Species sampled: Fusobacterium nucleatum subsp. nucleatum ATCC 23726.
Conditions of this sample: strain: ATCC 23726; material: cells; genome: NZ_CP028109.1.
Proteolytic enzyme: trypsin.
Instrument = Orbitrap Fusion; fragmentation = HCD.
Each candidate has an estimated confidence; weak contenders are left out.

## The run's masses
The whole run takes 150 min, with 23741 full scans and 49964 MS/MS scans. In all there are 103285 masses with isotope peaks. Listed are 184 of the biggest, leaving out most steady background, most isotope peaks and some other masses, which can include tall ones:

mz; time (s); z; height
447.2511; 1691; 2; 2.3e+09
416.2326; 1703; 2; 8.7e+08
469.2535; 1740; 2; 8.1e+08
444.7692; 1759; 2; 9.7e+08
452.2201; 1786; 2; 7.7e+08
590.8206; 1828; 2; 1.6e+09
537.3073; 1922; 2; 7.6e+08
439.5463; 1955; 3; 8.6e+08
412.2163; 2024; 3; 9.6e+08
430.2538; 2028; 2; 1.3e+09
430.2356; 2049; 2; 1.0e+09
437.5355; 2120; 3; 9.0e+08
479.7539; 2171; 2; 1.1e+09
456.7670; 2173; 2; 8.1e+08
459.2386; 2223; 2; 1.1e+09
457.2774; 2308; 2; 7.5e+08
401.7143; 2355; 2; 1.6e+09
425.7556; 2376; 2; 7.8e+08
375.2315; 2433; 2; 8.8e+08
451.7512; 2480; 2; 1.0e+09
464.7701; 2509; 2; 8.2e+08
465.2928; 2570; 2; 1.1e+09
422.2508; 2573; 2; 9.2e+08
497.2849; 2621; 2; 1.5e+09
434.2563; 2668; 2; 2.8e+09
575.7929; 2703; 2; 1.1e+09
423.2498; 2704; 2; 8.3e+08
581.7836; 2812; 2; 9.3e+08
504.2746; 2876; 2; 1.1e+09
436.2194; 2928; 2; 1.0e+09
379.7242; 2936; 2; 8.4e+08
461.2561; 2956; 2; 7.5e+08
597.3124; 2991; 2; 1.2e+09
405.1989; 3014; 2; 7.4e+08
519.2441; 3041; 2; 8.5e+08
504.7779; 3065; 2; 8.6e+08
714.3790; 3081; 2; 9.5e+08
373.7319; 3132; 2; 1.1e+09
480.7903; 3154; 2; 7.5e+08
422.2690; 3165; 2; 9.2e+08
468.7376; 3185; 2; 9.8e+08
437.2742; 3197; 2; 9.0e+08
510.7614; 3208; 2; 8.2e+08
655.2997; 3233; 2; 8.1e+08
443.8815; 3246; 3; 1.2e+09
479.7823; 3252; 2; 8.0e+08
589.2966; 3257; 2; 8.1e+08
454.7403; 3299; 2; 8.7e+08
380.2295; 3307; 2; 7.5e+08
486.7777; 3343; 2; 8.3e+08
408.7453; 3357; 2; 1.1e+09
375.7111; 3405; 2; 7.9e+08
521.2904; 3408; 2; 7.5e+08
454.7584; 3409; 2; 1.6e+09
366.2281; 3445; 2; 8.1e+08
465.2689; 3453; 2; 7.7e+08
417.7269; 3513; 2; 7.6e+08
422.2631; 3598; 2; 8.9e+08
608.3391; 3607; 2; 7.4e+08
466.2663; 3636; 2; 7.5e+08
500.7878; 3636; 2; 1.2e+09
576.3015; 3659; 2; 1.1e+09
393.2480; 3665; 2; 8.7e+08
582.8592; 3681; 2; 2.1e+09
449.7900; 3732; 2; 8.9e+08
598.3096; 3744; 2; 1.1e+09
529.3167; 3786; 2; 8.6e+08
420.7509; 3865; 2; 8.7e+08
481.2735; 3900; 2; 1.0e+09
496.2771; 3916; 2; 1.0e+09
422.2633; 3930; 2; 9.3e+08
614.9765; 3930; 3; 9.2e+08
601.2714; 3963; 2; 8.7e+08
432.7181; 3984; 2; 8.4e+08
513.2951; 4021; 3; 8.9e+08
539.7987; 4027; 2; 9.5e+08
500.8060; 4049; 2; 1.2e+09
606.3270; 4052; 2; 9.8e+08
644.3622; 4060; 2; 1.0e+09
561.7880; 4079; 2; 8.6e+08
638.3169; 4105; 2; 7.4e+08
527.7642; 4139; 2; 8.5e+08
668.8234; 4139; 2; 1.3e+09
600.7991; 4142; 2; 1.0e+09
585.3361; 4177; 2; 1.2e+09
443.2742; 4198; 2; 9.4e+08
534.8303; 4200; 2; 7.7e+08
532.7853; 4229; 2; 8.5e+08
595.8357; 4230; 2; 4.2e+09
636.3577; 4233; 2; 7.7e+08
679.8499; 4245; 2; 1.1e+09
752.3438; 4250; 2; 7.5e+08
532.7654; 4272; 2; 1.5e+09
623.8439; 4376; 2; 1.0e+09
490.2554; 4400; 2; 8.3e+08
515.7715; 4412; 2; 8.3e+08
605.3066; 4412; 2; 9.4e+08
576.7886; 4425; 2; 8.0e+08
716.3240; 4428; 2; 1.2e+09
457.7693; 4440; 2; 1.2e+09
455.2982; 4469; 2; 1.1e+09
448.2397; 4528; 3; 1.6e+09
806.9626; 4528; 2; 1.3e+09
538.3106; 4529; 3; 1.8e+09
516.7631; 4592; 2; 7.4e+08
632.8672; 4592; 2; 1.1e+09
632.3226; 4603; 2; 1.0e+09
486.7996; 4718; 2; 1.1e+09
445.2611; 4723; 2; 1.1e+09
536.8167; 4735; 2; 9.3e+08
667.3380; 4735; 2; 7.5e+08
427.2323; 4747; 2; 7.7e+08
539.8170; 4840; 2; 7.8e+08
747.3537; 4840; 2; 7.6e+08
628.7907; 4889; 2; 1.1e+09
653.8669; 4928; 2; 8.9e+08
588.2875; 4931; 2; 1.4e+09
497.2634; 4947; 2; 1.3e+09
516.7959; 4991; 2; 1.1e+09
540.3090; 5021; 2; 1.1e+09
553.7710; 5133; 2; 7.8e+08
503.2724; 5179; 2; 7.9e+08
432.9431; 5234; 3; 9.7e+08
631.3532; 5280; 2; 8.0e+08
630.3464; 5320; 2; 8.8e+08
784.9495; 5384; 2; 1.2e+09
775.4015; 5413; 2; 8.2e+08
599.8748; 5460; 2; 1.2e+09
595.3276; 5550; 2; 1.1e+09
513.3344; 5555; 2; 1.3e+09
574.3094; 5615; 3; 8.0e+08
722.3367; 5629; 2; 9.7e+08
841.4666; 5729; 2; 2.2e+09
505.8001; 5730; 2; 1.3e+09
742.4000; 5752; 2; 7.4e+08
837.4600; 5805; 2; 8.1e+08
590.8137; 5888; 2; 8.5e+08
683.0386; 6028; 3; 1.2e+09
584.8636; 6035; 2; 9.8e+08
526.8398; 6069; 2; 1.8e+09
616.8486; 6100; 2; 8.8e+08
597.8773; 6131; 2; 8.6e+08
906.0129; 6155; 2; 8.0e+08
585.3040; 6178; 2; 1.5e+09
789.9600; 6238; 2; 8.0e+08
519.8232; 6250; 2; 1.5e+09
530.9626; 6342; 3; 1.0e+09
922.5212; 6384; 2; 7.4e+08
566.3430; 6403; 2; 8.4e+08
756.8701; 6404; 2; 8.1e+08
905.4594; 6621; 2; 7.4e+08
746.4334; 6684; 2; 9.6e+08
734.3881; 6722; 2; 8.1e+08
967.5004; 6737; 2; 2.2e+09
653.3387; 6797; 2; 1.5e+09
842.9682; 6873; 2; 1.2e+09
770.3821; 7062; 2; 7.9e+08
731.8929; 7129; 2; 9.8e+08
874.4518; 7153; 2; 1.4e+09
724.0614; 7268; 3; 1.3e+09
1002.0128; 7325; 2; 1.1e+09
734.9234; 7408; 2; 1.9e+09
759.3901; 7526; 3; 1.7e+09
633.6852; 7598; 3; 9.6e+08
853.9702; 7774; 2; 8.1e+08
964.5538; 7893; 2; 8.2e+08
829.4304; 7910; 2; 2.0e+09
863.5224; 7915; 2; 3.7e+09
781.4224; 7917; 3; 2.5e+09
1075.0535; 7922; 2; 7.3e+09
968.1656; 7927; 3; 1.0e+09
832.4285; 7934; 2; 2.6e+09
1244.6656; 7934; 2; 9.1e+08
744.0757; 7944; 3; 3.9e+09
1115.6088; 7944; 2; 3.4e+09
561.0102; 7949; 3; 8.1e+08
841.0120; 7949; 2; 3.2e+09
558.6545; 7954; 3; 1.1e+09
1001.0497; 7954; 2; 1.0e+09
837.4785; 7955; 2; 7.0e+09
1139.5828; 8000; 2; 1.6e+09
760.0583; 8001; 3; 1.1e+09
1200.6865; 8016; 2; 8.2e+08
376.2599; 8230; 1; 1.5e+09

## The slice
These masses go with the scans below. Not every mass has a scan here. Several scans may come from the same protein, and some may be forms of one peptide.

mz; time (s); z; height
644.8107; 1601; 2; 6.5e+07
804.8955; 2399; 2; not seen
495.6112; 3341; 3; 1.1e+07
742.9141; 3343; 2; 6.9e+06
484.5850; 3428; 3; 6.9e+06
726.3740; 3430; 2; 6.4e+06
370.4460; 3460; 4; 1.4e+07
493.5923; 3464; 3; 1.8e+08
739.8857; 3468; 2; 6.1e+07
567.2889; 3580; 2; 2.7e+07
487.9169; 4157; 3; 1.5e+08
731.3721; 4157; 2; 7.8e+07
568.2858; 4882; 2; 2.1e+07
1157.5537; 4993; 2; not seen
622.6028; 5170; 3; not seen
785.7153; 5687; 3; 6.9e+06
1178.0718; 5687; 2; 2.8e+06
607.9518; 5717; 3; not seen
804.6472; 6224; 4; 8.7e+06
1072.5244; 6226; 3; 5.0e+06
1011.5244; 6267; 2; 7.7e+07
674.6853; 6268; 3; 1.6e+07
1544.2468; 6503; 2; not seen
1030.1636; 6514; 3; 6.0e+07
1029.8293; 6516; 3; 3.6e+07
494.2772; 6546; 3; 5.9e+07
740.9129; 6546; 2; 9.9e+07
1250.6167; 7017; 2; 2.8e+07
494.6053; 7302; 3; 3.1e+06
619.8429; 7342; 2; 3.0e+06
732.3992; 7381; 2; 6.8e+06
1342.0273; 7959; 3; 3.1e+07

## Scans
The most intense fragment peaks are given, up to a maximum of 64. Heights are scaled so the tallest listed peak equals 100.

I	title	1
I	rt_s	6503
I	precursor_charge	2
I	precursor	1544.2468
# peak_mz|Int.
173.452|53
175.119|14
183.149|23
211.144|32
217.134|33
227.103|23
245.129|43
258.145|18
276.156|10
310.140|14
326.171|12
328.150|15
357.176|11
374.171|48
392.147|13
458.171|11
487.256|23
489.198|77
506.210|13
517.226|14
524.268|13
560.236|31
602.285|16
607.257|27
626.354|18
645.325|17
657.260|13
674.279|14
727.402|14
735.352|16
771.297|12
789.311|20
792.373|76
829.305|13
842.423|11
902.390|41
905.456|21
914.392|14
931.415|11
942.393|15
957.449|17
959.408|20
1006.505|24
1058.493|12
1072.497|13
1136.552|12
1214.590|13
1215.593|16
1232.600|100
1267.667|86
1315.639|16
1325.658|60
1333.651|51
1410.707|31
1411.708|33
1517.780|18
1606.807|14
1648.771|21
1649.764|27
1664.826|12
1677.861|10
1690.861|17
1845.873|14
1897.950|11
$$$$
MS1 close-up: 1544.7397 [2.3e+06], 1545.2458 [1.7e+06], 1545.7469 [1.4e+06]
Annotated peaks: 276.156 y2 +EK; 506.210 y4 +DD; 607.257 y5 +T; 735.352 y6 +K; 792.373 y7 +G; 905.456 y8 +L; 1006.505 y9 +T; 1232.600 y11 +PE; 1333.651 y12 +T; 1517.780 y14 +AI; 1664.826 y15 +F; 211.144 b2 +LP; 487.256 b4 +FE; 602.285 b5 +D; 902.390 b8 +AND; 959.408 b9 +G; 1072.497 b10 +I; 258.145 y2-H2O; 1214.590 y11-H2O; 1315.639 y12-H2O; 942.393 b9-NH3; 183.149 a2; 931.415 a9; 310.140 internal TPE-H2O; 328.150 internal TPE; 374.171 internal PFE; 392.147 internal FED; 489.198 internal PFED; 560.236 internal PFEDA; 626.354 internal PETLGK; 674.279 internal PFEDAN; 1215.593 y11-H2O M+1
Sequences that fit:
* LPFEDANDGISYTFAITPETLGKTDDEK	99%
From: Formate acetyltransferase (pflB, D5RDZ7)

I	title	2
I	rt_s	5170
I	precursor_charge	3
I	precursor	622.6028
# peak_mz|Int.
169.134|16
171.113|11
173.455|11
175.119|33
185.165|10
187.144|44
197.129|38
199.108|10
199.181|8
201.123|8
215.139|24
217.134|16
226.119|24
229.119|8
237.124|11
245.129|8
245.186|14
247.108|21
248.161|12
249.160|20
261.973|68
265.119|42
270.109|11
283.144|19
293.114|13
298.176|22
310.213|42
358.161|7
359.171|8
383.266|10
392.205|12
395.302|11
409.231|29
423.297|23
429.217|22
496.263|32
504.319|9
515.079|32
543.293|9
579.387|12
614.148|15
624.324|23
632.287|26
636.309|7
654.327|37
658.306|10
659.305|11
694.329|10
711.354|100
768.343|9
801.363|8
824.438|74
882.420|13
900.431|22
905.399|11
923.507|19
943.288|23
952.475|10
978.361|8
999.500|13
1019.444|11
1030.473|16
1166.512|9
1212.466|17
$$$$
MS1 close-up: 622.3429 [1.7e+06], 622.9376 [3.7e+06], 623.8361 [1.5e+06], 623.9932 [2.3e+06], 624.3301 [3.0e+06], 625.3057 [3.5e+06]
Annotated peaks: 248.161 y2 +TK; 768.343 y6; 905.399 y7 +H; 1019.444 y8 +N; 1166.512 y9 +F; 632.287 y10(2+) +P; 293.114 b2 +EY; 265.119 a2
Sequences that fit:
* EYFYPFNHDEEFTK	90%
From: Glycosyltransferase (HMPREF0397_0555, D5RBH0)

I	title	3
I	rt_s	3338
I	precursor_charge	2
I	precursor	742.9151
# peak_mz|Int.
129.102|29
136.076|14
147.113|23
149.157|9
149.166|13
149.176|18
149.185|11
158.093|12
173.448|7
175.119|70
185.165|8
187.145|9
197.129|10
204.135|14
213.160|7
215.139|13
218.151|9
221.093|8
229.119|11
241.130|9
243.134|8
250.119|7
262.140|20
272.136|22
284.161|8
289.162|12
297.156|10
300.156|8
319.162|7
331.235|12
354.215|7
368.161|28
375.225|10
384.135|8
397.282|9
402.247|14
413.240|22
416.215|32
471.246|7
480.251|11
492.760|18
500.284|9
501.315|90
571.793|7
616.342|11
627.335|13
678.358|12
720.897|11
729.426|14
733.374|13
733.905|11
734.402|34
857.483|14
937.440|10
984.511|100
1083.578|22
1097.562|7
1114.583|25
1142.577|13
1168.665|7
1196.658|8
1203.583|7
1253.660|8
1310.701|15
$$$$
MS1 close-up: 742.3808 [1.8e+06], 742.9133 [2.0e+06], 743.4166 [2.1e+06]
Annotated peaks: 175.119 y1 +R; 289.162 y2 +N; 402.247 y3 +I; 501.315 y4 +V; 616.342 y5 +D; 729.426 y6 +L; 857.483 y7 +Q; 1114.583 y9 +EQ; 215.139 b2 +LT; 500.284 b4 +RE; 984.511 b8; 492.760 b8(2+); 1083.578 b9 +V; 1196.658 b10 +I; 1310.701 b11 +N; 158.093 y1-NH3; 272.136 y2-NH3; 1097.562 y9-NH3; 1253.660 y10-NH3; 627.335 y10-NH3(2+); 197.129 b2-H2O; 354.215 b3-NH3; 187.145 a2; 1168.665 a10; 733.905 precursor-H2O(2+); 734.402 precursor-NH3(2+); 185.165 internal VI-CO; 213.160 internal VI; 229.119 internal LD
Sequences that fit:
* LTREQQLDVINR	99%
From: Formate acetyltransferase (pflB, D5RDZ7)

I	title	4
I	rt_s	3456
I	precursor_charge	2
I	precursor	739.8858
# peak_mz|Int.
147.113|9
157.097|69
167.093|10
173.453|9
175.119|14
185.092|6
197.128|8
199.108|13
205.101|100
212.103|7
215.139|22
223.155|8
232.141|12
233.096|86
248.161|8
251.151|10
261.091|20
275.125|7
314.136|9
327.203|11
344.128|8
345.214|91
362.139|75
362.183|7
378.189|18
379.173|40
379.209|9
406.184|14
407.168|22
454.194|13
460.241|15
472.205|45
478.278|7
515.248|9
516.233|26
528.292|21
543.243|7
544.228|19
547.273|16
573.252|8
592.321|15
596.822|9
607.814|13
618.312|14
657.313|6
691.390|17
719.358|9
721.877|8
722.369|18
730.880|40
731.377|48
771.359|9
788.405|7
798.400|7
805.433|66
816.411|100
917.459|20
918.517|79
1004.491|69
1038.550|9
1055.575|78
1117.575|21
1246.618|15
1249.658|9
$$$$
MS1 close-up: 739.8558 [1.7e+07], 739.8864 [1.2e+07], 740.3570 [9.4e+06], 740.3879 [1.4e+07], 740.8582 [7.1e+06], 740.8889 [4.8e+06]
Annotated peaks: 175.119 y1 +R; 232.141 y2 +G; 379.209 y3 +F; 478.278 y4 +V; 592.321 y5 +N; 691.390 y6 +V; 805.433 y7 +N; 918.517 y8 +L; 1055.575 y9 +H; 528.292 y9(2+); 596.822 y10(2+) +H; 1249.658 y11 +G; 362.183 y3-NH3; 788.405 y7-NH3; 1038.550 y9-NH3; 212.103 b2-H2O; 406.184 b4-H2O; 407.168 b4-NH3; 543.243 b5-H2O; 544.228 b5-NH3; 657.313 b6-NH3; 771.359 b7-NH3; 730.880 precursor-H2O(2+); 731.377 precursor-NH3(2+); 327.203 internal LNV
Sequences that fit:
* QTGHHLNVNVFGR	99%
From: Formate acetyltransferase (pflB, D5RDZ7)
Another precursor seems to contribute: TMEISTPTASDPTK, 2+, precursor 739.86. Ions: 147.113 y1; 233.096 b2; 248.161 y2; 345.214 y3; 362.139 b3; 460.241 y4; 547.273 y5; 618.312 y6; 719.358 y7; 816.411 y8; 917.459 y9; 1004.491 y10; 1117.575 y11; 1246.618 y12

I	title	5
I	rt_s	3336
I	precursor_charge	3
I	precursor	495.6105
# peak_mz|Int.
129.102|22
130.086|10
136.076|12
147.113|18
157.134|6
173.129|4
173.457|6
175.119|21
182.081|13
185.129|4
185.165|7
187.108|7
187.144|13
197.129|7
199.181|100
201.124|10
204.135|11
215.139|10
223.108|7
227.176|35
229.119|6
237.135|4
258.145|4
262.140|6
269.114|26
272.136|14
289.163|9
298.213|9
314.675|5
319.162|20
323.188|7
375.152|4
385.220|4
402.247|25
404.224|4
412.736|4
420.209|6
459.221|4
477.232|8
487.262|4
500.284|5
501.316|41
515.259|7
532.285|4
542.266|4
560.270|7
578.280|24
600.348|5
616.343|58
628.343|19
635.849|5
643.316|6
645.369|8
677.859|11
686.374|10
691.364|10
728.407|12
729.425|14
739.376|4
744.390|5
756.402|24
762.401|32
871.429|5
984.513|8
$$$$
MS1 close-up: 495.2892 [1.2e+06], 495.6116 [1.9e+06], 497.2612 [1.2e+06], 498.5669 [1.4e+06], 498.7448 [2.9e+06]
The same neutral mass as scan 3, in a different charge state and at about the same time. The peaks in common include scan 3's b4, b8, y1, y2, y3, y4, y5 and y6.
Annotated peaks: 175.119 y1 +R; 289.163 y2 +N; 402.247 y3 +I; 501.316 y4 +V; 616.343 y5 +D; 729.425 y6 +L; 635.849 y10(2+); 686.374 y11(2+) +T; 215.139 b2 +LT; 500.284 b4 +RE; 628.343 b5 +Q; 314.675 b5(2+); 756.402 b6 +Q; 984.513 b8 +LD; 272.136 y2-NH3; 385.220 y3-NH3; 677.859 y11-NH3(2+); 197.129 b2-H2O; 739.376 b6-NH3; 187.144 a2; 600.348 a5; 728.407 a6; 515.259 internal TREQ; 542.266 internal REQQ
Sequences that fit:
* LTREQQLDVINR	99%
From: Formate acetyltransferase (pflB, D5RDZ7)

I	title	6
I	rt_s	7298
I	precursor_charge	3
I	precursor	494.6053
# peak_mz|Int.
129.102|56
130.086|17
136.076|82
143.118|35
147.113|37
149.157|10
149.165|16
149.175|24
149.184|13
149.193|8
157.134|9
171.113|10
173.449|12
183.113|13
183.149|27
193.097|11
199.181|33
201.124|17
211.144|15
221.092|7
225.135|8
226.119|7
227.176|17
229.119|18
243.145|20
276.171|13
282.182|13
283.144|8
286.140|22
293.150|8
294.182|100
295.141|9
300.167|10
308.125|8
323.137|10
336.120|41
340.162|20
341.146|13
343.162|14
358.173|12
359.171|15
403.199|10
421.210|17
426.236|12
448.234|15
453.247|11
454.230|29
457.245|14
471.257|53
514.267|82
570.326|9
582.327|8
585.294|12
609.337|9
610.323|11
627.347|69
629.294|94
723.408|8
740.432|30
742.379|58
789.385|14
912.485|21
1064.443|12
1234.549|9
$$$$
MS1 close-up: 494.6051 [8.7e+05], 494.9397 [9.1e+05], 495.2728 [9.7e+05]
Annotated peaks: 147.113 y1 +K; 294.182 y2 +F; 457.245 y3 +Y; 514.267 y4 +G; 629.294 y5 +D; 742.379 y6 +L; 912.485 y8 +GL; 243.145 b2 +KN; 358.173 b3 +N(+0.98); 471.257 b4 +L; 570.326 b5 +V; 627.347 b6 +G; 740.432 b7 +L; 129.102 y1-H2O; 130.086 y1-NH3; 276.171 y2-H2O; 448.234 y8-NH3(2+); 225.135 b2-H2O; 226.119 b2-NH3; 340.162 b3-H2O; 341.146 b3-NH3; 453.247 b4-H2O; 454.230 b4-NH3; 609.337 b6-H2O; 610.323 b6-NH3; 723.408 b7-NH3; 143.118 internal GL-CO; 171.113 internal GL; 193.097 internal GY-CO; 199.181 internal LL-CO; 201.124 internal N(+0.98)L-CO; 221.092 internal GY; 227.176 internal LL; 229.119 internal N(+0.98)L; 286.140 internal LDG; 336.120 internal DGY; 343.162 internal NN(+0.98)L; 136.076 immonium Y
Sequences that fit:
* KNN(+0.98)LVGLLDGYFK	95%
From: Formate acetyltransferase (pflB, D5RDZ7)

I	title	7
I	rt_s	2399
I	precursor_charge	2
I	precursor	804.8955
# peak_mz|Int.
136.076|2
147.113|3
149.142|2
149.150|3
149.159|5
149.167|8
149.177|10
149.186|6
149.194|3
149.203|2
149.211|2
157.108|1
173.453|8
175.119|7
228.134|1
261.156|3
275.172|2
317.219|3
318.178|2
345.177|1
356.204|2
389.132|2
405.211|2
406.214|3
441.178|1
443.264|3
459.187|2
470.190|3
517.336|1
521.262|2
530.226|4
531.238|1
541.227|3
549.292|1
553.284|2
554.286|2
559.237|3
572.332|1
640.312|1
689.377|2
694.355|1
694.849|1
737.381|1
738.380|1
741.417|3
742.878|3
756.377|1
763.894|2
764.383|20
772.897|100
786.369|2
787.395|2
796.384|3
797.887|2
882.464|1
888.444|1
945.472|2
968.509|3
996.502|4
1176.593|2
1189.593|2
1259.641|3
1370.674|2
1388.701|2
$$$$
Annotated peaks: 175.119 y1 +R; 356.204 b4; 406.214 b9(2+); 882.464 b10 +A; 996.502 b11 +N; 157.108 y1-H2O; 549.292 y5-CH4SO; 888.444 y9-CH4SO; 945.472 y10-CH4SO; 1189.593 y12-CH4SO; 1176.593 b13-CH4SO; 1370.674 b15-CH4SO; 968.509 a11; 772.897 precursor-CH4SO(2+); 796.384 precursor-NH3(2+)
Sequences that fit:
* RAGAPFGPGANPM(+15.99)HGR	90%
From: Formate acetyltransferase (pflB, D5RDZ7)

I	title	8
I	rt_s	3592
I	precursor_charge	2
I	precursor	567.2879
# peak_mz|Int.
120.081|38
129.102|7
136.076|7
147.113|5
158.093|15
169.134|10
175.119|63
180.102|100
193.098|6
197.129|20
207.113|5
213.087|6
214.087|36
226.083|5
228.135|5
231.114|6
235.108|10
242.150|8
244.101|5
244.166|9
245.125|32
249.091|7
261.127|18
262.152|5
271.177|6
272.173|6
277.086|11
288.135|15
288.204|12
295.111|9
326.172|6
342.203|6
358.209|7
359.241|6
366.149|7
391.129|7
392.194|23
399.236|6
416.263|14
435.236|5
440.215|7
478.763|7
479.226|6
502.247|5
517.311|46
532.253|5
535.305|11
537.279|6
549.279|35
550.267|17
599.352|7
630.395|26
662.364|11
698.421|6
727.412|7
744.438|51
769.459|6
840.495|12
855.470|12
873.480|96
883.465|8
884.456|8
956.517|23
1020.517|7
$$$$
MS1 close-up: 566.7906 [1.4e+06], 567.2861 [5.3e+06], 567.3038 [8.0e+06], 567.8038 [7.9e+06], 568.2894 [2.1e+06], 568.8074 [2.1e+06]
Annotated peaks: 175.119 y1 +R; 272.173 y2 +P; 435.236 y3 +Y; 662.364 y5 +NI; 158.093 y1-NH3; 226.083 b2-H2O; 136.076 immonium Y
Sequences that fit:
* ENN(+0.98)INIYPR	20%
* ENNINIYPR with an M+1 precursor	10%
* IDKPEANSMK with an M+1 precursor	10%
From: Glycosyltransferase (HMPREF0397_0555, D5RBH0), if the peptide is right

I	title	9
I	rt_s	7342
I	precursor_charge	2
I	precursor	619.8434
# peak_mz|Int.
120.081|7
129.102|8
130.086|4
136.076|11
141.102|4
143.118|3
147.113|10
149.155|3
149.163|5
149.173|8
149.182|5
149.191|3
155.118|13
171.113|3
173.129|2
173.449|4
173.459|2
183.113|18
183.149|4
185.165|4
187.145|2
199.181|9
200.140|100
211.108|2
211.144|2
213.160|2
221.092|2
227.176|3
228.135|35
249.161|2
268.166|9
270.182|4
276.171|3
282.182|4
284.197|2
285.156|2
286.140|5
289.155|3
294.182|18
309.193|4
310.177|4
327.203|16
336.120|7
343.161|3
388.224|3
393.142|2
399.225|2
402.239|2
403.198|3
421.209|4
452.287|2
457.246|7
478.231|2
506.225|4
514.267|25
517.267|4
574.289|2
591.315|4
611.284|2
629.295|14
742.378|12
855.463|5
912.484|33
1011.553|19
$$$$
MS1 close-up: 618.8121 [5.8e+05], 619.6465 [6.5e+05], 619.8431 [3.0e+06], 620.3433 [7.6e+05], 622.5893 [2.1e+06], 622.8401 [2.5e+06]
Relative to scan 6, the neutral mass is about 243.12 Da lighter. The peaks in common include that scan's y1, y2, y3, y4, y5, y6 and y8. Moved by the same mass: that scan's b4 to 228.135 (b2 here), b5 to 327.203 (b3 here).
Annotated peaks: 147.113 y1 +K; 294.182 y2 +F; 457.246 y3 +Y; 514.267 y4 +G; 629.295 y5 +D; 742.378 y6 +L; 855.463 y7 +L; 912.484 y8 +G; 1011.553 y9 +V; 228.135 b2 +NL; 327.203 b3 +V; 129.102 y1-H2O; 130.086 y1-NH3; 276.171 y2-H2O; 611.284 y5-H2O; 211.108 b2-NH3; 309.193 b3-H2O; 310.177 b3-NH3; 200.140 a2; 143.118 internal GL-CO; 171.113 internal GL; 185.165 internal LV-CO; 199.181 internal LL-CO; 213.160 internal LV; 221.092 internal GY; 227.176 internal LL; 270.182 internal LVG; 284.197 internal GLL; 286.140 internal LDG; 336.120 internal DGY; 399.225 internal GLLD; 120.081 immonium F; 136.076 immonium Y
Sequences that fit:
* NLVGLLDGYFK	99%
From: Formate acetyltransferase (pflB, D5RDZ7)

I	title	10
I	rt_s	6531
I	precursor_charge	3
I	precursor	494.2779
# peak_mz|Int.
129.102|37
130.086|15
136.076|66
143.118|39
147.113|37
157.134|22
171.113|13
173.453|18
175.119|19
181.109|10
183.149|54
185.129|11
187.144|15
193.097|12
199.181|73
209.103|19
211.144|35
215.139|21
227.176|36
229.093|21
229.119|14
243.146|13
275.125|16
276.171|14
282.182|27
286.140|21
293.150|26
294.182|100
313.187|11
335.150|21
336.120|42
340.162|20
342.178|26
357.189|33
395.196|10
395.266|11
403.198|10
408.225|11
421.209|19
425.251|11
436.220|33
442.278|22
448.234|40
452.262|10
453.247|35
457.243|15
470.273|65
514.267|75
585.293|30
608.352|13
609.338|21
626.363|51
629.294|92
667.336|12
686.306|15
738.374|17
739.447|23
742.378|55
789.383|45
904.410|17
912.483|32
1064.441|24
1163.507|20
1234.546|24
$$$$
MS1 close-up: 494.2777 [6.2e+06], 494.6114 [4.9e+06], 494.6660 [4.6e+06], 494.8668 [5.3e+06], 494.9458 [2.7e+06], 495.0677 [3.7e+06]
Against scan 6, this peptide measures about 0.98 Da lighter. Recurring here: scan 6's b2, y1, y2, y3, y4, y5, y6 and y8. Moved by the same mass: scan 6's b3 to 357.189, b4 to 470.273, b6 to 626.363, b7 to 739.447.
Annotated peaks: 147.113 y1 +K; 294.182 y2 +F; 457.243 y3 +Y; 514.267 y4 +G; 629.294 y5 +D; 742.378 y6 +L; 912.483 y8 +GL; 243.146 b2 +KN; 357.189 b3 +N; 470.273 b4 +L; 626.363 b6 +VG; 739.447 b7 +L; 129.102 y1-H2O; 130.086 y1-NH3; 448.234 y8-NH3(2+); 340.162 b3-NH3; 452.262 b4-H2O; 453.247 b4-NH3; 276.171 b5-H2O(2+); 608.352 b6-H2O; 609.338 b6-NH3; 442.278 a4; 143.118 internal GL-CO; 171.113 internal GL; 199.181 internal LL-CO; 227.176 internal LL; 229.093 internal NN; 229.119 internal LD; 286.140 internal LDG; 336.120 internal DGY; 342.178 internal NNL; 136.076 immonium Y
Sequences that fit:
* KNNLVGLLDGYFK	99%
From: Formate acetyltransferase (pflB, D5RDZ7)

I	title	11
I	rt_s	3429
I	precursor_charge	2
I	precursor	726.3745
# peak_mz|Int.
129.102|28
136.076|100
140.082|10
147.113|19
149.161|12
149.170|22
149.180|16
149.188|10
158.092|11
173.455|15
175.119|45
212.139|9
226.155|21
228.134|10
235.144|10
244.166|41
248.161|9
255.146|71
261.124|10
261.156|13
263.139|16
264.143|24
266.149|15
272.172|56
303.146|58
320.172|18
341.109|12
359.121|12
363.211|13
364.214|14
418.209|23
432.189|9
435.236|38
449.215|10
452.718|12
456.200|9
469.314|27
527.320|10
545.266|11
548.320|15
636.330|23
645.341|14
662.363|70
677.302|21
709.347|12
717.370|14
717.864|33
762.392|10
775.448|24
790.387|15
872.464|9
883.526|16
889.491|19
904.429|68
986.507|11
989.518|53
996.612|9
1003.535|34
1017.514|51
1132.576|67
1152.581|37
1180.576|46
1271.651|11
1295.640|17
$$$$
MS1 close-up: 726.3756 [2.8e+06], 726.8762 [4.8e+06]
Annotated peaks: 175.119 y1 +R; 272.172 y2 +P; 435.236 y3 +Y; 548.320 y4 +I; 662.363 y5 +N; 775.448 y6 +I; 889.491 y7 +N; 1003.535 y8 +N; 1132.576 y9 +E; 320.172 b2 +YR; 449.215 b3 +E; 677.302 b5 +NN; 790.387 b6 +I; 904.429 b7 +N; 452.718 b7(2+); 1017.514 b8 +I; 1180.576 b9 +Y; 158.092 y1-NH3; 255.146 y2-NH3; 418.209 y3-NH3; 645.341 y5-NH3; 872.464 y7-NH3; 986.507 y8-NH3; 1271.651 y10-NH3; 636.330 y10-NH3(2+); 303.146 b2-NH3; 432.189 b3-NH3; 762.392 a6; 989.518 a8; 1152.581 a9; 717.370 precursor-H2O(2+); 717.864 precursor-NH3(2+); 228.134 internal NI; 261.124 internal YP; 136.076 immonium Y
Sequences that fit:
* YRENNINIYPR	99%
From: Glycosyltransferase (HMPREF0397_0555, D5RBH0)

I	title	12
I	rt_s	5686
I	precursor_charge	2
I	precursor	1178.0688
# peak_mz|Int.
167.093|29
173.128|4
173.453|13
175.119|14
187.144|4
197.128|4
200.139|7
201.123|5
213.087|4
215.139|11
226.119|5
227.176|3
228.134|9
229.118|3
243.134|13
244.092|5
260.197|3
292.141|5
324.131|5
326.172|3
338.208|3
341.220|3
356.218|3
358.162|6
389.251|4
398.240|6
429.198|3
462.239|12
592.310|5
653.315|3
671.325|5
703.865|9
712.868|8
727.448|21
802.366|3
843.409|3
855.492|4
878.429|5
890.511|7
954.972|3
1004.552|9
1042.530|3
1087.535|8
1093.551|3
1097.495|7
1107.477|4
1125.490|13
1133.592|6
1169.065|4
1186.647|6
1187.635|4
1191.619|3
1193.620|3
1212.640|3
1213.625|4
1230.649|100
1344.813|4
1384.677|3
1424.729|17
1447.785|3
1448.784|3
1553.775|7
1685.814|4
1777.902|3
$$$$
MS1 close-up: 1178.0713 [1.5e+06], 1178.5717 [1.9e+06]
Annotated peaks: 175.119 y1 +R; 389.251 y3 +TI; 727.448 y6 +PQL; 890.511 y7 +Y; 1004.552 y8 +N; 1133.592 y9 +E; 1230.649 y10 +P; 1424.729 y11 +H(+57.02); 712.868 y11(2+); 1553.775 y12 +E; 878.429 y14(2+) +AM; 243.134 b2 +EL; 356.218 b3 +L; 671.325 b6 +EDA; 802.366 b7 +M; 1125.490 b9 +EH(+57.02); 1212.640 y10-H2O; 1213.625 y10-NH3; 703.865 y11-H2O(2+); 338.208 b3-H2O; 653.315 b6-H2O; 1107.477 b9-H2O; 215.139 a2; 1097.495 a9; 1169.065 precursor-H2O(2+); 226.119 internal PQ; 227.176 internal LL; 244.092 internal EN; 292.141 internal H(+57.02)P; 324.131 internal EH(+57.02); 358.162 internal LED; 429.198 internal LEDA
Sequences that fit:
* ELLEDAMEH(+57.02)PENYPQLTIR	90%
From: Formate acetyltransferase (pflB, D5RDZ7)

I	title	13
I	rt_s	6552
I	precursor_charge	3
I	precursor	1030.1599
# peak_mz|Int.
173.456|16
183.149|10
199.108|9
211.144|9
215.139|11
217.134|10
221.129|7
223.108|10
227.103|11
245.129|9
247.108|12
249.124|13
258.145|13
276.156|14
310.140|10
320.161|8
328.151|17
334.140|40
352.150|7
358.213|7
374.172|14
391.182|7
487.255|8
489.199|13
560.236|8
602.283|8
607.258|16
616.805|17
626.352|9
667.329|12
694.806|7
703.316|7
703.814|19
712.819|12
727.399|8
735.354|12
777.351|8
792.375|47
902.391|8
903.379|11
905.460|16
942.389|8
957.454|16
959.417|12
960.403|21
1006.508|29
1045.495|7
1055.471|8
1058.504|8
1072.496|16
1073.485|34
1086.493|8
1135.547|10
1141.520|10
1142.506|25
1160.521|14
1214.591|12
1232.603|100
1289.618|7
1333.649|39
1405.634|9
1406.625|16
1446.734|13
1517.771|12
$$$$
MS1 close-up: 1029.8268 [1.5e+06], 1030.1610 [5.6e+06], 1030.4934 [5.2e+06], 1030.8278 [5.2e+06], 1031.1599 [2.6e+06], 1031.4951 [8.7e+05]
Annotated peaks: 276.156 y2 +EK; 391.182 y3 +D; 607.258 y5 +TD; 735.354 y6 +K; 792.375 y7 +G; 905.460 y8 +L; 1006.508 y9 +T; 1135.547 y10 +E; 1232.603 y11 +P; 616.805 y11(2+); 1333.649 y12 +T; 667.329 y12(2+); 1446.734 y13 +I; 1517.771 y14 +A; 211.144 b2 +LP; 358.213 b3 +F; 487.255 b4 +E; 602.283 b5 +D; 902.391 b8 +AND; 959.417 b9 +G; 1072.496 b10 +I; 258.145 y2-H2O; 1214.591 y11-H2O; 942.389 b9-NH3; 1055.471 b10-NH3; 1141.520 b11-H2O; 1142.506 b11-NH3; 1405.634 b13-H2O; 1406.625 b13-NH3; 183.149 a2; 199.108 internal TP; 215.139 internal IT; 217.134 internal PF-CO; 221.129 internal TF-CO; 227.103 internal PE; 245.129 internal PF; 249.124 internal TF; 310.140 internal TPE-H2O; 320.161 internal TFA; 328.151 internal TPE; 334.140 internal SYT-H2O; 352.150 internal SYT; 374.172 internal PFE; 489.199 internal PFED; 560.236 internal PFEDA; 626.352 internal PETLGK
Sequences that fit:
* LPFEDANDGISYTFAITPETLGKTDDEK with an M+1 precursor	85%
From: Formate acetyltransferase (pflB, D5RDZ7)

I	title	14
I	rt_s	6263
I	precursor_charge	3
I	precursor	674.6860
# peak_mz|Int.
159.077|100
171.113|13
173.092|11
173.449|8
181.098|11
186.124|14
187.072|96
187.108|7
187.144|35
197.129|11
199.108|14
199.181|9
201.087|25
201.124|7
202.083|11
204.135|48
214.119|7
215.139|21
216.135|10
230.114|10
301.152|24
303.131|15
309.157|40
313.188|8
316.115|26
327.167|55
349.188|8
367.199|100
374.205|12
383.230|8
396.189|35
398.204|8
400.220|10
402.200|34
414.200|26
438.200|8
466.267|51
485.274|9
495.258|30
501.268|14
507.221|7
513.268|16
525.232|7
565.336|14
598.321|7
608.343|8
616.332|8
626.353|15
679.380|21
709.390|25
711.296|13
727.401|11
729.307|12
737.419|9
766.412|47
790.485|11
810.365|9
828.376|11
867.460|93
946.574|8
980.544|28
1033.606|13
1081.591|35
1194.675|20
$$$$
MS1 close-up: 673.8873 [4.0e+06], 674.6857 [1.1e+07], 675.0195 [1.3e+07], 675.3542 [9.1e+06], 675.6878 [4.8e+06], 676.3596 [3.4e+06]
Annotated peaks: 204.135 y2 +GK; 367.199 y3 +Y; 466.267 y4 +V; 565.336 y5 +V; 679.380 y6 +N; 766.412 y7 +S; 867.460 y8 +T; 980.544 y9 +I; 1081.591 y10 +T; 1194.675 y11 +L; 187.072 b2 +DA; 316.115 b3 +E; 729.307 b7; 828.376 b8 +V; 186.124 y2-H2O; 187.108 y2-NH3; 349.188 y3-H2O; 711.296 b7-H2O; 810.365 b8-H2O; 159.077 a2; 171.113 internal PT-CO; 173.092 internal AE-CO; 181.098 internal PT-H2O; 187.144 internal LT-CO; 197.129 internal LT-H2O; 199.108 internal PT; 201.087 internal AE; 202.083 internal SN; 214.119 internal NV; 215.139 internal LT; 230.114 internal TQ; 301.152 internal SNV; 303.131 internal TSN; 309.157 internal PTQ-H2O; 313.188 internal NVV; 327.167 internal PTQ; 400.220 internal SNVV; 402.200 internal TSNV; 414.200 internal PTQS; 513.268 internal PTQSV; 626.353 internal PTQSVL
Sequences that fit:
* DAEPTQSVLTITSNVVYGK	99%
From: Formate acetyltransferase (pflB, D5RDZ7)

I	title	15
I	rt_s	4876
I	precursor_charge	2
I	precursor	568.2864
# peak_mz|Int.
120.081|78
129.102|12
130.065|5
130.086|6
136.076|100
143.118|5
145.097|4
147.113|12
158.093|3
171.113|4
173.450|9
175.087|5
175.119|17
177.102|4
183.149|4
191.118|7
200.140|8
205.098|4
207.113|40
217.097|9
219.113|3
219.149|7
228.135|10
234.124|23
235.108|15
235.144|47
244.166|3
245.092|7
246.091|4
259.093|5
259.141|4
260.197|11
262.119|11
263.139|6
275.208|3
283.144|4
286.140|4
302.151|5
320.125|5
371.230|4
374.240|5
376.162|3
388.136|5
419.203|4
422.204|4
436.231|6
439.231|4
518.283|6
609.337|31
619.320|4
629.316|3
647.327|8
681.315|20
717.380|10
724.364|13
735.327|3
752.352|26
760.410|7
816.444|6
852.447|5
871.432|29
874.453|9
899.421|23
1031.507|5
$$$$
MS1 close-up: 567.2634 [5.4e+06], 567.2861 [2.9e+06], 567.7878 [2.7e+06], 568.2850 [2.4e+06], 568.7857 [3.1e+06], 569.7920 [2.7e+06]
Annotated peaks: 147.113 y1 +K; 260.197 y2 +L; 518.283 y4 +EE; 647.327 y5 +E; 760.410 y6 +I; 874.453 y7 +N; 262.119 b2 +NF; 376.162 b3 +N; 129.102 y1-H2O; 130.086 y1-NH3; 371.230 y3-H2O; 629.316 y5-H2O; 245.092 b2-NH3; 234.124 a2; 388.136 internal EEE; 120.081 immonium F
Sequences that fit:
* NFNIEEELK	99%
From: Glycosyltransferase (HMPREF0397_0555, D5RBH0)
Another precursor seems to contribute: AYFANMNFR, 2+, precursor 567.26. Ions: 175.119 y1; 235.108 b2; 436.231 y3; 681.315 y5; 752.352 y6; 899.421 y7

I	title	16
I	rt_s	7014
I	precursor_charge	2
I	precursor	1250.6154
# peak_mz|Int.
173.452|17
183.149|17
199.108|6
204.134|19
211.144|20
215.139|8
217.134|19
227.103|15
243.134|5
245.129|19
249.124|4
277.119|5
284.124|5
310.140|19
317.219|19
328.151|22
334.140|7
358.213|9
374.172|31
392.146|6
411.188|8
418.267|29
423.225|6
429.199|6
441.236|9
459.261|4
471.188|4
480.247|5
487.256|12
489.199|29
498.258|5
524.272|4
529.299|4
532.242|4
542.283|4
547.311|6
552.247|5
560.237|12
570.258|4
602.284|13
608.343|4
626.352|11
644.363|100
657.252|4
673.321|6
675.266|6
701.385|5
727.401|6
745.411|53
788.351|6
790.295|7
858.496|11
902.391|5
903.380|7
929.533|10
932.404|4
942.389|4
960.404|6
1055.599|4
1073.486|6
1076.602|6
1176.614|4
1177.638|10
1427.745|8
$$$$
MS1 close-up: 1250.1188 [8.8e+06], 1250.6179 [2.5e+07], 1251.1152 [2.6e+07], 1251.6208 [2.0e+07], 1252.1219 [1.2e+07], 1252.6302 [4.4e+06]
Relative to scan 1, the neutral mass is about 587.26 Da lighter. The peaks in common include that scan's b2, b4 and b5.
Annotated peaks: 204.134 y2 +GK; 317.219 y3 +L; 418.267 y4 +T; 547.311 y5 +E; 644.363 y6 +P; 745.411 y7 +T; 858.496 y8 +I; 929.533 y9 +A; 1076.602 y10 +F; 1427.745 y13 +SYT; 211.144 b2 +LP; 358.213 b3 +F; 487.256 b4 +E; 602.284 b5 +D; 673.321 b6 +A; 788.351 b7 +N(+0.98); 903.380 b8 +D; 960.404 b9 +G; 1073.486 b10 +I; 529.299 y5-H2O; 626.352 y6-H2O; 727.401 y7-H2O; 942.389 b9-H2O; 183.149 a2; 459.261 a4; 932.404 a9; 199.108 internal TP; 215.139 internal IT; 217.134 internal PF-CO; 227.103 internal PE; 245.129 internal PF; 249.124 internal TF; 277.119 internal FE; 310.140 internal TPE-H2O; 328.151 internal TPE; 374.172 internal PFE; 392.146 internal FED; 429.199 internal TPET; 441.236 internal ITPE; 489.199 internal PFED; 498.258 internal PETLG; 560.237 internal PFEDA; 675.266 internal PFEDAN(+0.98)
Sequences that fit:
* LPFEDAN(+0.98)DGISYTFAITPETLGK	95%
From: Formate acetyltransferase (pflB, D5RDZ7)

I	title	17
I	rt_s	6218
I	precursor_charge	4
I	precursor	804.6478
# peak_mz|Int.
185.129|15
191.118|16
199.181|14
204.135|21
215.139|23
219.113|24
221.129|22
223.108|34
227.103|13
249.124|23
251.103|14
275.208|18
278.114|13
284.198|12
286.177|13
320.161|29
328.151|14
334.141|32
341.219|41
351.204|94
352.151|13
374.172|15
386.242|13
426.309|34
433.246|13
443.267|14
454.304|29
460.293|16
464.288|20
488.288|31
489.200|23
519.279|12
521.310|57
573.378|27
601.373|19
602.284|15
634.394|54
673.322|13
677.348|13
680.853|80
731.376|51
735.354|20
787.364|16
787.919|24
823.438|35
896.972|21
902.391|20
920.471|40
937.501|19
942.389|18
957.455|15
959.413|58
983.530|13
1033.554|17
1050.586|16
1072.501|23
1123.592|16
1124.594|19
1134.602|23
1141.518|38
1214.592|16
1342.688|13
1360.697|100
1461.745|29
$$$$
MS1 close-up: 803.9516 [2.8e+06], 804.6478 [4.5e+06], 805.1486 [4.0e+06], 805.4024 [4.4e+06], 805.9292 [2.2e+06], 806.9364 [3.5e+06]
Against scan 1, the neutral mass is about 128.08 Da heavier. The peaks in common include scan 1's b5, b8, b9 and b10. Moved by the same mass: that scan's y5 to 735.354 (y6 here), y7 to 920.471 (y8 here), y8 to 1033.554 (y9 here), y9 to 1134.602 (y10 here), y11 to 1360.697 (y12 here).
Annotated peaks: 275.208 y2 +KK; 519.279 y4 +DE; 735.354 y6 +TD; 920.471 y8 +GK; 1033.554 y9 +L; 1134.602 y10 +T; 1360.697 y12 +PE; 680.853 y12(2+); 1461.745 y13 +T; 731.376 y13(2+); 787.919 y14(2+) +I; 823.438 y15(2+) +A; 896.972 y16(2+) +F; 602.284 b5; 673.322 b6 +A; 787.364 b7 +N; 902.391 b8 +D; 959.413 b9 +G; 1072.501 b10 +I; 386.242 y3-H2O; 1342.688 y12-H2O; 942.389 b9-NH3; 1141.518 b11-H2O; 185.129 internal AI; 191.118 internal FA-CO; 215.139 internal IT; 219.113 internal FA; 221.129 internal TF-CO; 223.108 internal SY-CO; 227.103 internal PE; 249.124 internal TF; 251.103 internal SY; 286.177 internal AIT; 320.161 internal TFA; 328.151 internal TPE; 334.141 internal SYT-H2O; 352.151 internal SYT; 374.172 internal PFE; 433.246 internal TFAI; 489.200 internal PFED
Sequences that fit:
* LPFEDANDGISYTFAITPETLGKTDDEKK	98%
From: Formate acetyltransferase (pflB, D5RDZ7)

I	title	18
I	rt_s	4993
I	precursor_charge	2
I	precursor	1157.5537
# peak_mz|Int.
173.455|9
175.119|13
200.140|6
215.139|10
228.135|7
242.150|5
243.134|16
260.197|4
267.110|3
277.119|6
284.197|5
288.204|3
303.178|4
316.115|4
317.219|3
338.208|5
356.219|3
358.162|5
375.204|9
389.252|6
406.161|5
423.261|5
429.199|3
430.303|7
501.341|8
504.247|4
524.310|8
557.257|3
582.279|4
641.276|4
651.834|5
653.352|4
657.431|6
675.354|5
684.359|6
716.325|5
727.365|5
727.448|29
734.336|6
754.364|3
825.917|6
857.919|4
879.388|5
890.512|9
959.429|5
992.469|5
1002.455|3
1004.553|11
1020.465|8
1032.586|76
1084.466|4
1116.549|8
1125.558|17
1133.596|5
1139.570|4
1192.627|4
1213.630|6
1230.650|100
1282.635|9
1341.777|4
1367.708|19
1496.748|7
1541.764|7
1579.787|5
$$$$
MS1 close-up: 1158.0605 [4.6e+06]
Against scan 12, this peptide measures about 41.03 Da lighter. The peaks in common include scan 12's b3, y1, y3, y6, y7, y8, y9 and y10. Moved by the same mass, divided by the ion's charge: that scan's b9 to 1084.466, y14(2+) to 857.919.
Annotated peaks: 175.119 y1 +R; 288.204 y2 +I; 389.252 y3 +T; 727.448 y6 +PQL; 890.512 y7 +Y; 1004.553 y8 +N; 1133.596 y9 +E; 1230.650 y10 +P; 1367.708 y11 +H; 684.359 y11(2+); 1496.748 y12 +E; 857.919 y14(2+) +AM(+15.99); 243.134 b2 +EL; 356.219 b3 +L; 1084.466 b9; 1213.630 y10-NH3; 675.354 y11-H2O(2+); 1579.787 y13-CH4SO; 825.917 y14-CH4SO(2+); 338.208 b3-H2O; 582.279 b5-H2O; 754.364 b7-CH4SO; 1020.465 b9-CH4SO; 215.139 a2; 1125.558 precursor-CH4SO(2+); 242.150 internal QL; 267.110 internal EH; 316.115 internal EDA; 358.162 internal LED; 429.199 internal LEDA
Sequences that fit:
* ELLEDAM(+15.99)EHPENYPQLTIR	99%
From: Formate acetyltransferase (pflB, D5RDZ7)

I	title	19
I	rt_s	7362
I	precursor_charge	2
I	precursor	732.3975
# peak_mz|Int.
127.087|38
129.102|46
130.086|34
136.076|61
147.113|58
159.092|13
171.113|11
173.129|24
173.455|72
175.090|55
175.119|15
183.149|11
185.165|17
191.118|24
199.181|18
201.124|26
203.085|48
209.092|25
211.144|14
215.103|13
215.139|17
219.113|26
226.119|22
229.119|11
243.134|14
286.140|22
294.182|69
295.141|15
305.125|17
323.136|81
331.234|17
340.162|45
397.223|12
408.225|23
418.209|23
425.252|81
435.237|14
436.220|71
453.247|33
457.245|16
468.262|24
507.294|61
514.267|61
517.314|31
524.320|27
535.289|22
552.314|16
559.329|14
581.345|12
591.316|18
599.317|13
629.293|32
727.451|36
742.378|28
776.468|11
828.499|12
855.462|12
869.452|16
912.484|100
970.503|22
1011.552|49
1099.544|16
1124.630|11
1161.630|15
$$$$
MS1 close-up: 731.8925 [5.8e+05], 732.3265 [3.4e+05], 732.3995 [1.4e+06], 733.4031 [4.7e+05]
Relative to scan 10, this peptide measures about 17.03 Da lighter. Shared peaks include scan 10's y1, y2, y3, y4, y5, y6 and y8. Moved by the same mass: that scan's b2 to 226.119, b3 to 340.162, b4 to 453.247.
Annotated peaks: 147.113 y1 +K; 294.182 y2 +F; 457.245 y3 +Y; 514.267 y4 +G; 629.293 y5 +D; 742.378 y6 +L; 855.462 y7 +L; 912.484 y8 +G; 1011.552 y9 +V; 1124.630 y10 +L; 226.119 b2 +KN(-17.03); 340.162 b3 +N; 453.247 b4 +L; 552.314 b5 +V; 129.102 y1-H2O; 130.086 y1-NH3; 209.092 b2-NH3; 323.136 b3-NH3; 435.237 b4-H2O; 436.220 b4-NH3; 535.289 b5-NH3; 425.252 a4; 524.320 a5; 171.113 internal GL; 201.124 internal LD-CO; 229.119 internal LD; 286.140 internal LDG; 136.076 immonium Y
Sequences that fit:
* KN(-17.03)NLVGLLDGYFK	60%
* KNN(-17.03)LVGLLDGYFK	10%
Too few site-determining ions to place the modification firmly.
From: Formate acetyltransferase (pflB, D5RDZ7), if the peptide is right

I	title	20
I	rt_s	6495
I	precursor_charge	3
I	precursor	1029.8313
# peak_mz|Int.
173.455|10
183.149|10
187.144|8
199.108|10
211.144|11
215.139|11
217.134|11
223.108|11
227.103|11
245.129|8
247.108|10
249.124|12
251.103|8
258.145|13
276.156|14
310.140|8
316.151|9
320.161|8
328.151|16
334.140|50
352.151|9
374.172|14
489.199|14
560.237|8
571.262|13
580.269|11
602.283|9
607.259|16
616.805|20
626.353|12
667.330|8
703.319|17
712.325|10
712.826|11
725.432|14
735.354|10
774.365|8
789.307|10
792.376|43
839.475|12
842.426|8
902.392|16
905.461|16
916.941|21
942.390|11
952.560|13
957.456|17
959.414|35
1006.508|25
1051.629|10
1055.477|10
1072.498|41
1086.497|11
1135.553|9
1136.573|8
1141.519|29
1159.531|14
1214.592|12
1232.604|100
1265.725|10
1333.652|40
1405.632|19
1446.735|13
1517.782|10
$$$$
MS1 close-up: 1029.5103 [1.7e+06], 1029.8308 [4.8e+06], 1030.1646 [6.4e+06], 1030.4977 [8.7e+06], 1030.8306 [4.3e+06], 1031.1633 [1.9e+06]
Same neutral mass as scan 1, in a different charge state and at about the same time. Recurring here: scan 1's y5, y6, y7, y8, y9, y11, y12 and y14.
Annotated peaks: 276.156 y2 +EK; 607.259 y5 +TDD; 735.354 y6 +K; 792.376 y7 +G; 905.461 y8 +L; 1006.508 y9 +T; 1135.553 y10 +E; 1232.604 y11 +P; 616.805 y11(2+); 1333.652 y12 +T; 667.330 y12(2+); 1446.735 y13 +I; 1517.782 y14 +A; 211.144 b2 +LP; 602.283 b5 +FED; 902.392 b8 +AND; 959.414 b9 +G; 1072.498 b10 +I; 1159.531 b11 +S; 258.145 y2-H2O; 774.365 y7-H2O; 1214.592 y11-H2O; 942.390 b9-NH3; 1055.477 b10-NH3; 1141.519 b11-H2O; 1405.632 b13-H2O; 183.149 a2; 187.144 internal IT-CO; 199.108 internal TP; 215.139 internal IT; 217.134 internal PF-CO; 223.108 internal SY-CO; 227.103 internal PE; 245.129 internal PF; 249.124 internal TF; 251.103 internal SY; 310.140 internal TPE-H2O; 320.161 internal TFA; 328.151 internal TPE; 334.140 internal SYT-H2O; 352.151 internal SYT; 374.172 internal PFE; 489.199 internal PFED; 560.237 internal PFEDA; 626.353 internal PETLGK
Sequences that fit:
* LPFEDANDGISYTFAITPETLGKTDDEK	90%
* PLFEDANDGISYTFAITPETLGKTDDEK	5%
These differ by one swap of neighbours.
From: Formate acetyltransferase (pflB, D5RDZ7)

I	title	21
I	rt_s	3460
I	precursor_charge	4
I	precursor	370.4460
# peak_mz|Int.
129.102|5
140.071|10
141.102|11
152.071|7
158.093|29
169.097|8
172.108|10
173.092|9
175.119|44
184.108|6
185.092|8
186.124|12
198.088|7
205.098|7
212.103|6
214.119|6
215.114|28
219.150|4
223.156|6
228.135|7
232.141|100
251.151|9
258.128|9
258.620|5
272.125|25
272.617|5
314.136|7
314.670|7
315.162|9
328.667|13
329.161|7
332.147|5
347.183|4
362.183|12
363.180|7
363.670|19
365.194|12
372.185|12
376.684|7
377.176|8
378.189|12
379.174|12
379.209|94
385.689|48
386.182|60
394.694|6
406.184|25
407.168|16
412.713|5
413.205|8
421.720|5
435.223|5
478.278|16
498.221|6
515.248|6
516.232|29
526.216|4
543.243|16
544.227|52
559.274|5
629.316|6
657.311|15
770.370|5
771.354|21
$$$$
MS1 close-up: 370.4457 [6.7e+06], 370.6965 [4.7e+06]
Same neutral mass as scan 4, in a different charge state and at about the same time. Shared peaks include scan 4's y1, y2, y3 and y4.
Annotated peaks: 175.119 y1 +R; 232.141 y2 +G; 379.209 y3 +F; 478.278 y4 +V; 394.694 b7(2+); 158.093 y1-NH3; 215.114 y2-NH3; 362.183 y3-NH3; 212.103 b2-H2O; 406.184 b4-H2O; 407.168 b4-NH3; 543.243 b5-H2O; 544.227 b5-NH3; 272.125 b5-H2O(2+); 272.617 b5-NH3(2+); 657.311 b6-NH3; 328.667 b6-H2O(2+); 329.161 b6-NH3(2+); 770.370 b7-H2O; 771.354 b7-NH3; 385.689 b7-H2O(2+); 386.182 b7-NH3(2+); 435.223 b8-H2O(2+); 186.124 internal NV-CO; 205.098 internal FG; 214.119 internal NV; 223.156 internal HL-CO; 228.135 internal LN; 251.151 internal HL; 332.147 internal GHH; 365.194 internal HLN
Sequences that fit:
* QTGHHLNVNVFGR	90%
From: Formate acetyltransferase (pflB, D5RDZ7)

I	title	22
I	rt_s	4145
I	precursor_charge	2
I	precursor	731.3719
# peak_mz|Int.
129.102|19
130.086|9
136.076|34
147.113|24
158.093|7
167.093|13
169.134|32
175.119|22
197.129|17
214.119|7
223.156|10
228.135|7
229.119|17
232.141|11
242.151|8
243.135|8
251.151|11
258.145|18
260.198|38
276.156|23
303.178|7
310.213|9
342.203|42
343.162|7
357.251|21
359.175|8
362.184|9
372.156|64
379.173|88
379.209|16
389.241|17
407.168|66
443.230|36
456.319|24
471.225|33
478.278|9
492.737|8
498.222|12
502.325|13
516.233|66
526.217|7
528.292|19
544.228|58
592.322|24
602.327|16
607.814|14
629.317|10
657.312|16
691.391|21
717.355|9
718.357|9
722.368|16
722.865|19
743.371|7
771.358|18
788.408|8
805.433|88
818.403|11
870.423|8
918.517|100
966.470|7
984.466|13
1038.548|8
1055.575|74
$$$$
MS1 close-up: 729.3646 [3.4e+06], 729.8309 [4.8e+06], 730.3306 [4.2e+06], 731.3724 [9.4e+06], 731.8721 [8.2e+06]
Against scan 21, the neutral mass is about 17.03 Da lighter. Shared peaks include scan 21's y1, y2, y3 and y4.
Annotated peaks: 175.119 y1 +R; 232.141 y2 +G; 379.209 y3 +F; 478.278 y4 +V; 592.322 y5 +N; 691.391 y6 +V; 805.433 y7 +N; 918.517 y8 +L; 1055.575 y9 +H; 528.292 y9(2+); 407.168 b4; 544.228 b5 +H; 657.312 b6 +L; 771.358 b7 +N; 870.423 b8 +V; 984.466 b9 +N; 492.737 b9(2+); 158.093 y1-NH3; 362.184 y3-NH3; 788.408 y7-NH3; 1038.548 y9-NH3; 526.217 b5-H2O; 379.173 a4; 516.233 a5; 629.317 a6; 722.368 precursor-H2O(2+); 722.865 precursor-NH3(2+); 214.119 internal NV; 223.156 internal HL-CO; 228.135 internal LN; 251.151 internal HL
Sequences that fit:
* (-17.03)-QTGHHLNVNVFGR	99%
From: Formate acetyltransferase (pflB, D5RDZ7)

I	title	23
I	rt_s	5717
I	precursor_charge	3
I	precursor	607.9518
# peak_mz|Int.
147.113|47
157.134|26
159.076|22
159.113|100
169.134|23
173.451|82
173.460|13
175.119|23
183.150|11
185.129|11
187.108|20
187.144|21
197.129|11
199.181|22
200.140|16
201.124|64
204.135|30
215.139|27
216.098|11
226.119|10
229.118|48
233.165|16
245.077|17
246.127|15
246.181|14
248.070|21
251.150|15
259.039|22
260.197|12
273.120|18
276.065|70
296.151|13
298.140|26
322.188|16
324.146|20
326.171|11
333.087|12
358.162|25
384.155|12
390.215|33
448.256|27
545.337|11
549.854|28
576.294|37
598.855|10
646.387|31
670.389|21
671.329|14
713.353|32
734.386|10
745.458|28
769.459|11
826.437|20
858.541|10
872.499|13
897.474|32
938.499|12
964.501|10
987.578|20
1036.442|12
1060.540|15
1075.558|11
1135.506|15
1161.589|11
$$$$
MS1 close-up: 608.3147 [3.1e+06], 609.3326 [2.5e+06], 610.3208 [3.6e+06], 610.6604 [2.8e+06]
Annotated peaks: 147.113 y1 +K; 204.135 y2 +G; 390.215 y3 +W; 576.294 y4 +W; 713.353 y5 +H; 826.437 y6 +I; 897.474 y7 +A; 1060.540 y8 +Y; 1161.589 y9 +T; 276.065 b2 +DC(+57.02); 187.108 y2-NH3; 248.070 a2; 273.120 internal TGN; 322.188 internal AIH
Sequences that fit:
* DC(+57.02)ITGNTYAIHWWGK	99%
From: Glycosyltransferase (HMPREF0397_0555, D5RBH0)

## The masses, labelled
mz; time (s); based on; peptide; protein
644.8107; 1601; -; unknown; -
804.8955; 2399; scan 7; RAGAPFGPGANPM(+15.99)HGR; pflB
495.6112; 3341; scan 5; LTREQQLDVINR; pflB
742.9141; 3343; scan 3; LTREQQLDVINR; pflB
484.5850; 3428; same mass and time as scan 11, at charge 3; YRENNINIYPR; Glycosyltransferase (D5RBH0)
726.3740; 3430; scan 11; YRENNINIYPR; Glycosyltransferase (D5RBH0)
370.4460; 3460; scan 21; QTGHHLNVNVFGR; pflB
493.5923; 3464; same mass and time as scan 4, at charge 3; QTGHHLNVNVFGR; pflB
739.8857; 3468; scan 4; QTGHHLNVNVFGR; pflB
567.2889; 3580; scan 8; ENN(+0.98)INIYPR (only a guess); Glycosyltransferase (D5RBH0), if the peptide is right
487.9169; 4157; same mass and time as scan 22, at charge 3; (-17.03)-QTGHHLNVNVFGR; pflB
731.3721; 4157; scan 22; (-17.03)-QTGHHLNVNVFGR; pflB
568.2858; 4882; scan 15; NFNIEEELK; Glycosyltransferase (D5RBH0)
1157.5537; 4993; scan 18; ELLEDAM(+15.99)EHPENYPQLTIR; pflB
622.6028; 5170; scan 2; EYFYPFNHDEEFTK; Glycosyltransferase (D5RBH0)
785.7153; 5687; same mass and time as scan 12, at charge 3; ELLEDAMEH(+57.02)PENYPQLTIR; pflB
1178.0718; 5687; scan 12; ELLEDAMEH(+57.02)PENYPQLTIR; pflB
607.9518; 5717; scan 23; DC(+57.02)ITGNTYAIHWWGK; Glycosyltransferase (D5RBH0)
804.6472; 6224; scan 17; LPFEDANDGISYTFAITPETLGKTDDEKK; pflB
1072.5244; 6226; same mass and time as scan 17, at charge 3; LPFEDANDGISYTFAITPETLGKTDDEKK; pflB
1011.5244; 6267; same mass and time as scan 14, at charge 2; DAEPTQSVLTITSNVVYGK; pflB
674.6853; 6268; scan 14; DAEPTQSVLTITSNVVYGK; pflB
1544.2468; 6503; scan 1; LPFEDANDGISYTFAITPETLGKTDDEK; pflB
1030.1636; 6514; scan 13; LPFEDANDGISYTFAITPETLGKTDDEK with an M+1 precursor; pflB
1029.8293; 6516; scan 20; LPFEDANDGISYTFAITPETLGKTDDEK; pflB
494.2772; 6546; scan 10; KNNLVGLLDGYFK; pflB
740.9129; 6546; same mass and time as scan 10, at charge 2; KNNLVGLLDGYFK; pflB
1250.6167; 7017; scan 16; LPFEDAN(+0.98)DGISYTFAITPETLGK; pflB
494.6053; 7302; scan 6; KNN(+0.98)LVGLLDGYFK; pflB
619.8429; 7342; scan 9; NLVGLLDGYFK; pflB
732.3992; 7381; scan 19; KN(-17.03)NLVGLLDGYFK (uncertain); pflB, if the peptide is right
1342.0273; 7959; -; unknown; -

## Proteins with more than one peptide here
- Scans 1, 3, 4, 5, 6, 7, 9, 10, 12, 13, 14, 16, 17, 18, 20, 21 and 22: 10 peptides of Formate acetyltransferase (pflB, D5RDZ7). These scans cover residues 585-603, 613-628, 643-715 and 726-737 of its 743 residues. Scan 19 may belong here too.
- Scans 2, 11, 15 and 23: 4 peptides of Glycosyltransferase (HMPREF0397_0555, D5RBH0). These scans cover residues 42-50 and 161-200 of its 243 residues. Scan 8 may belong here too.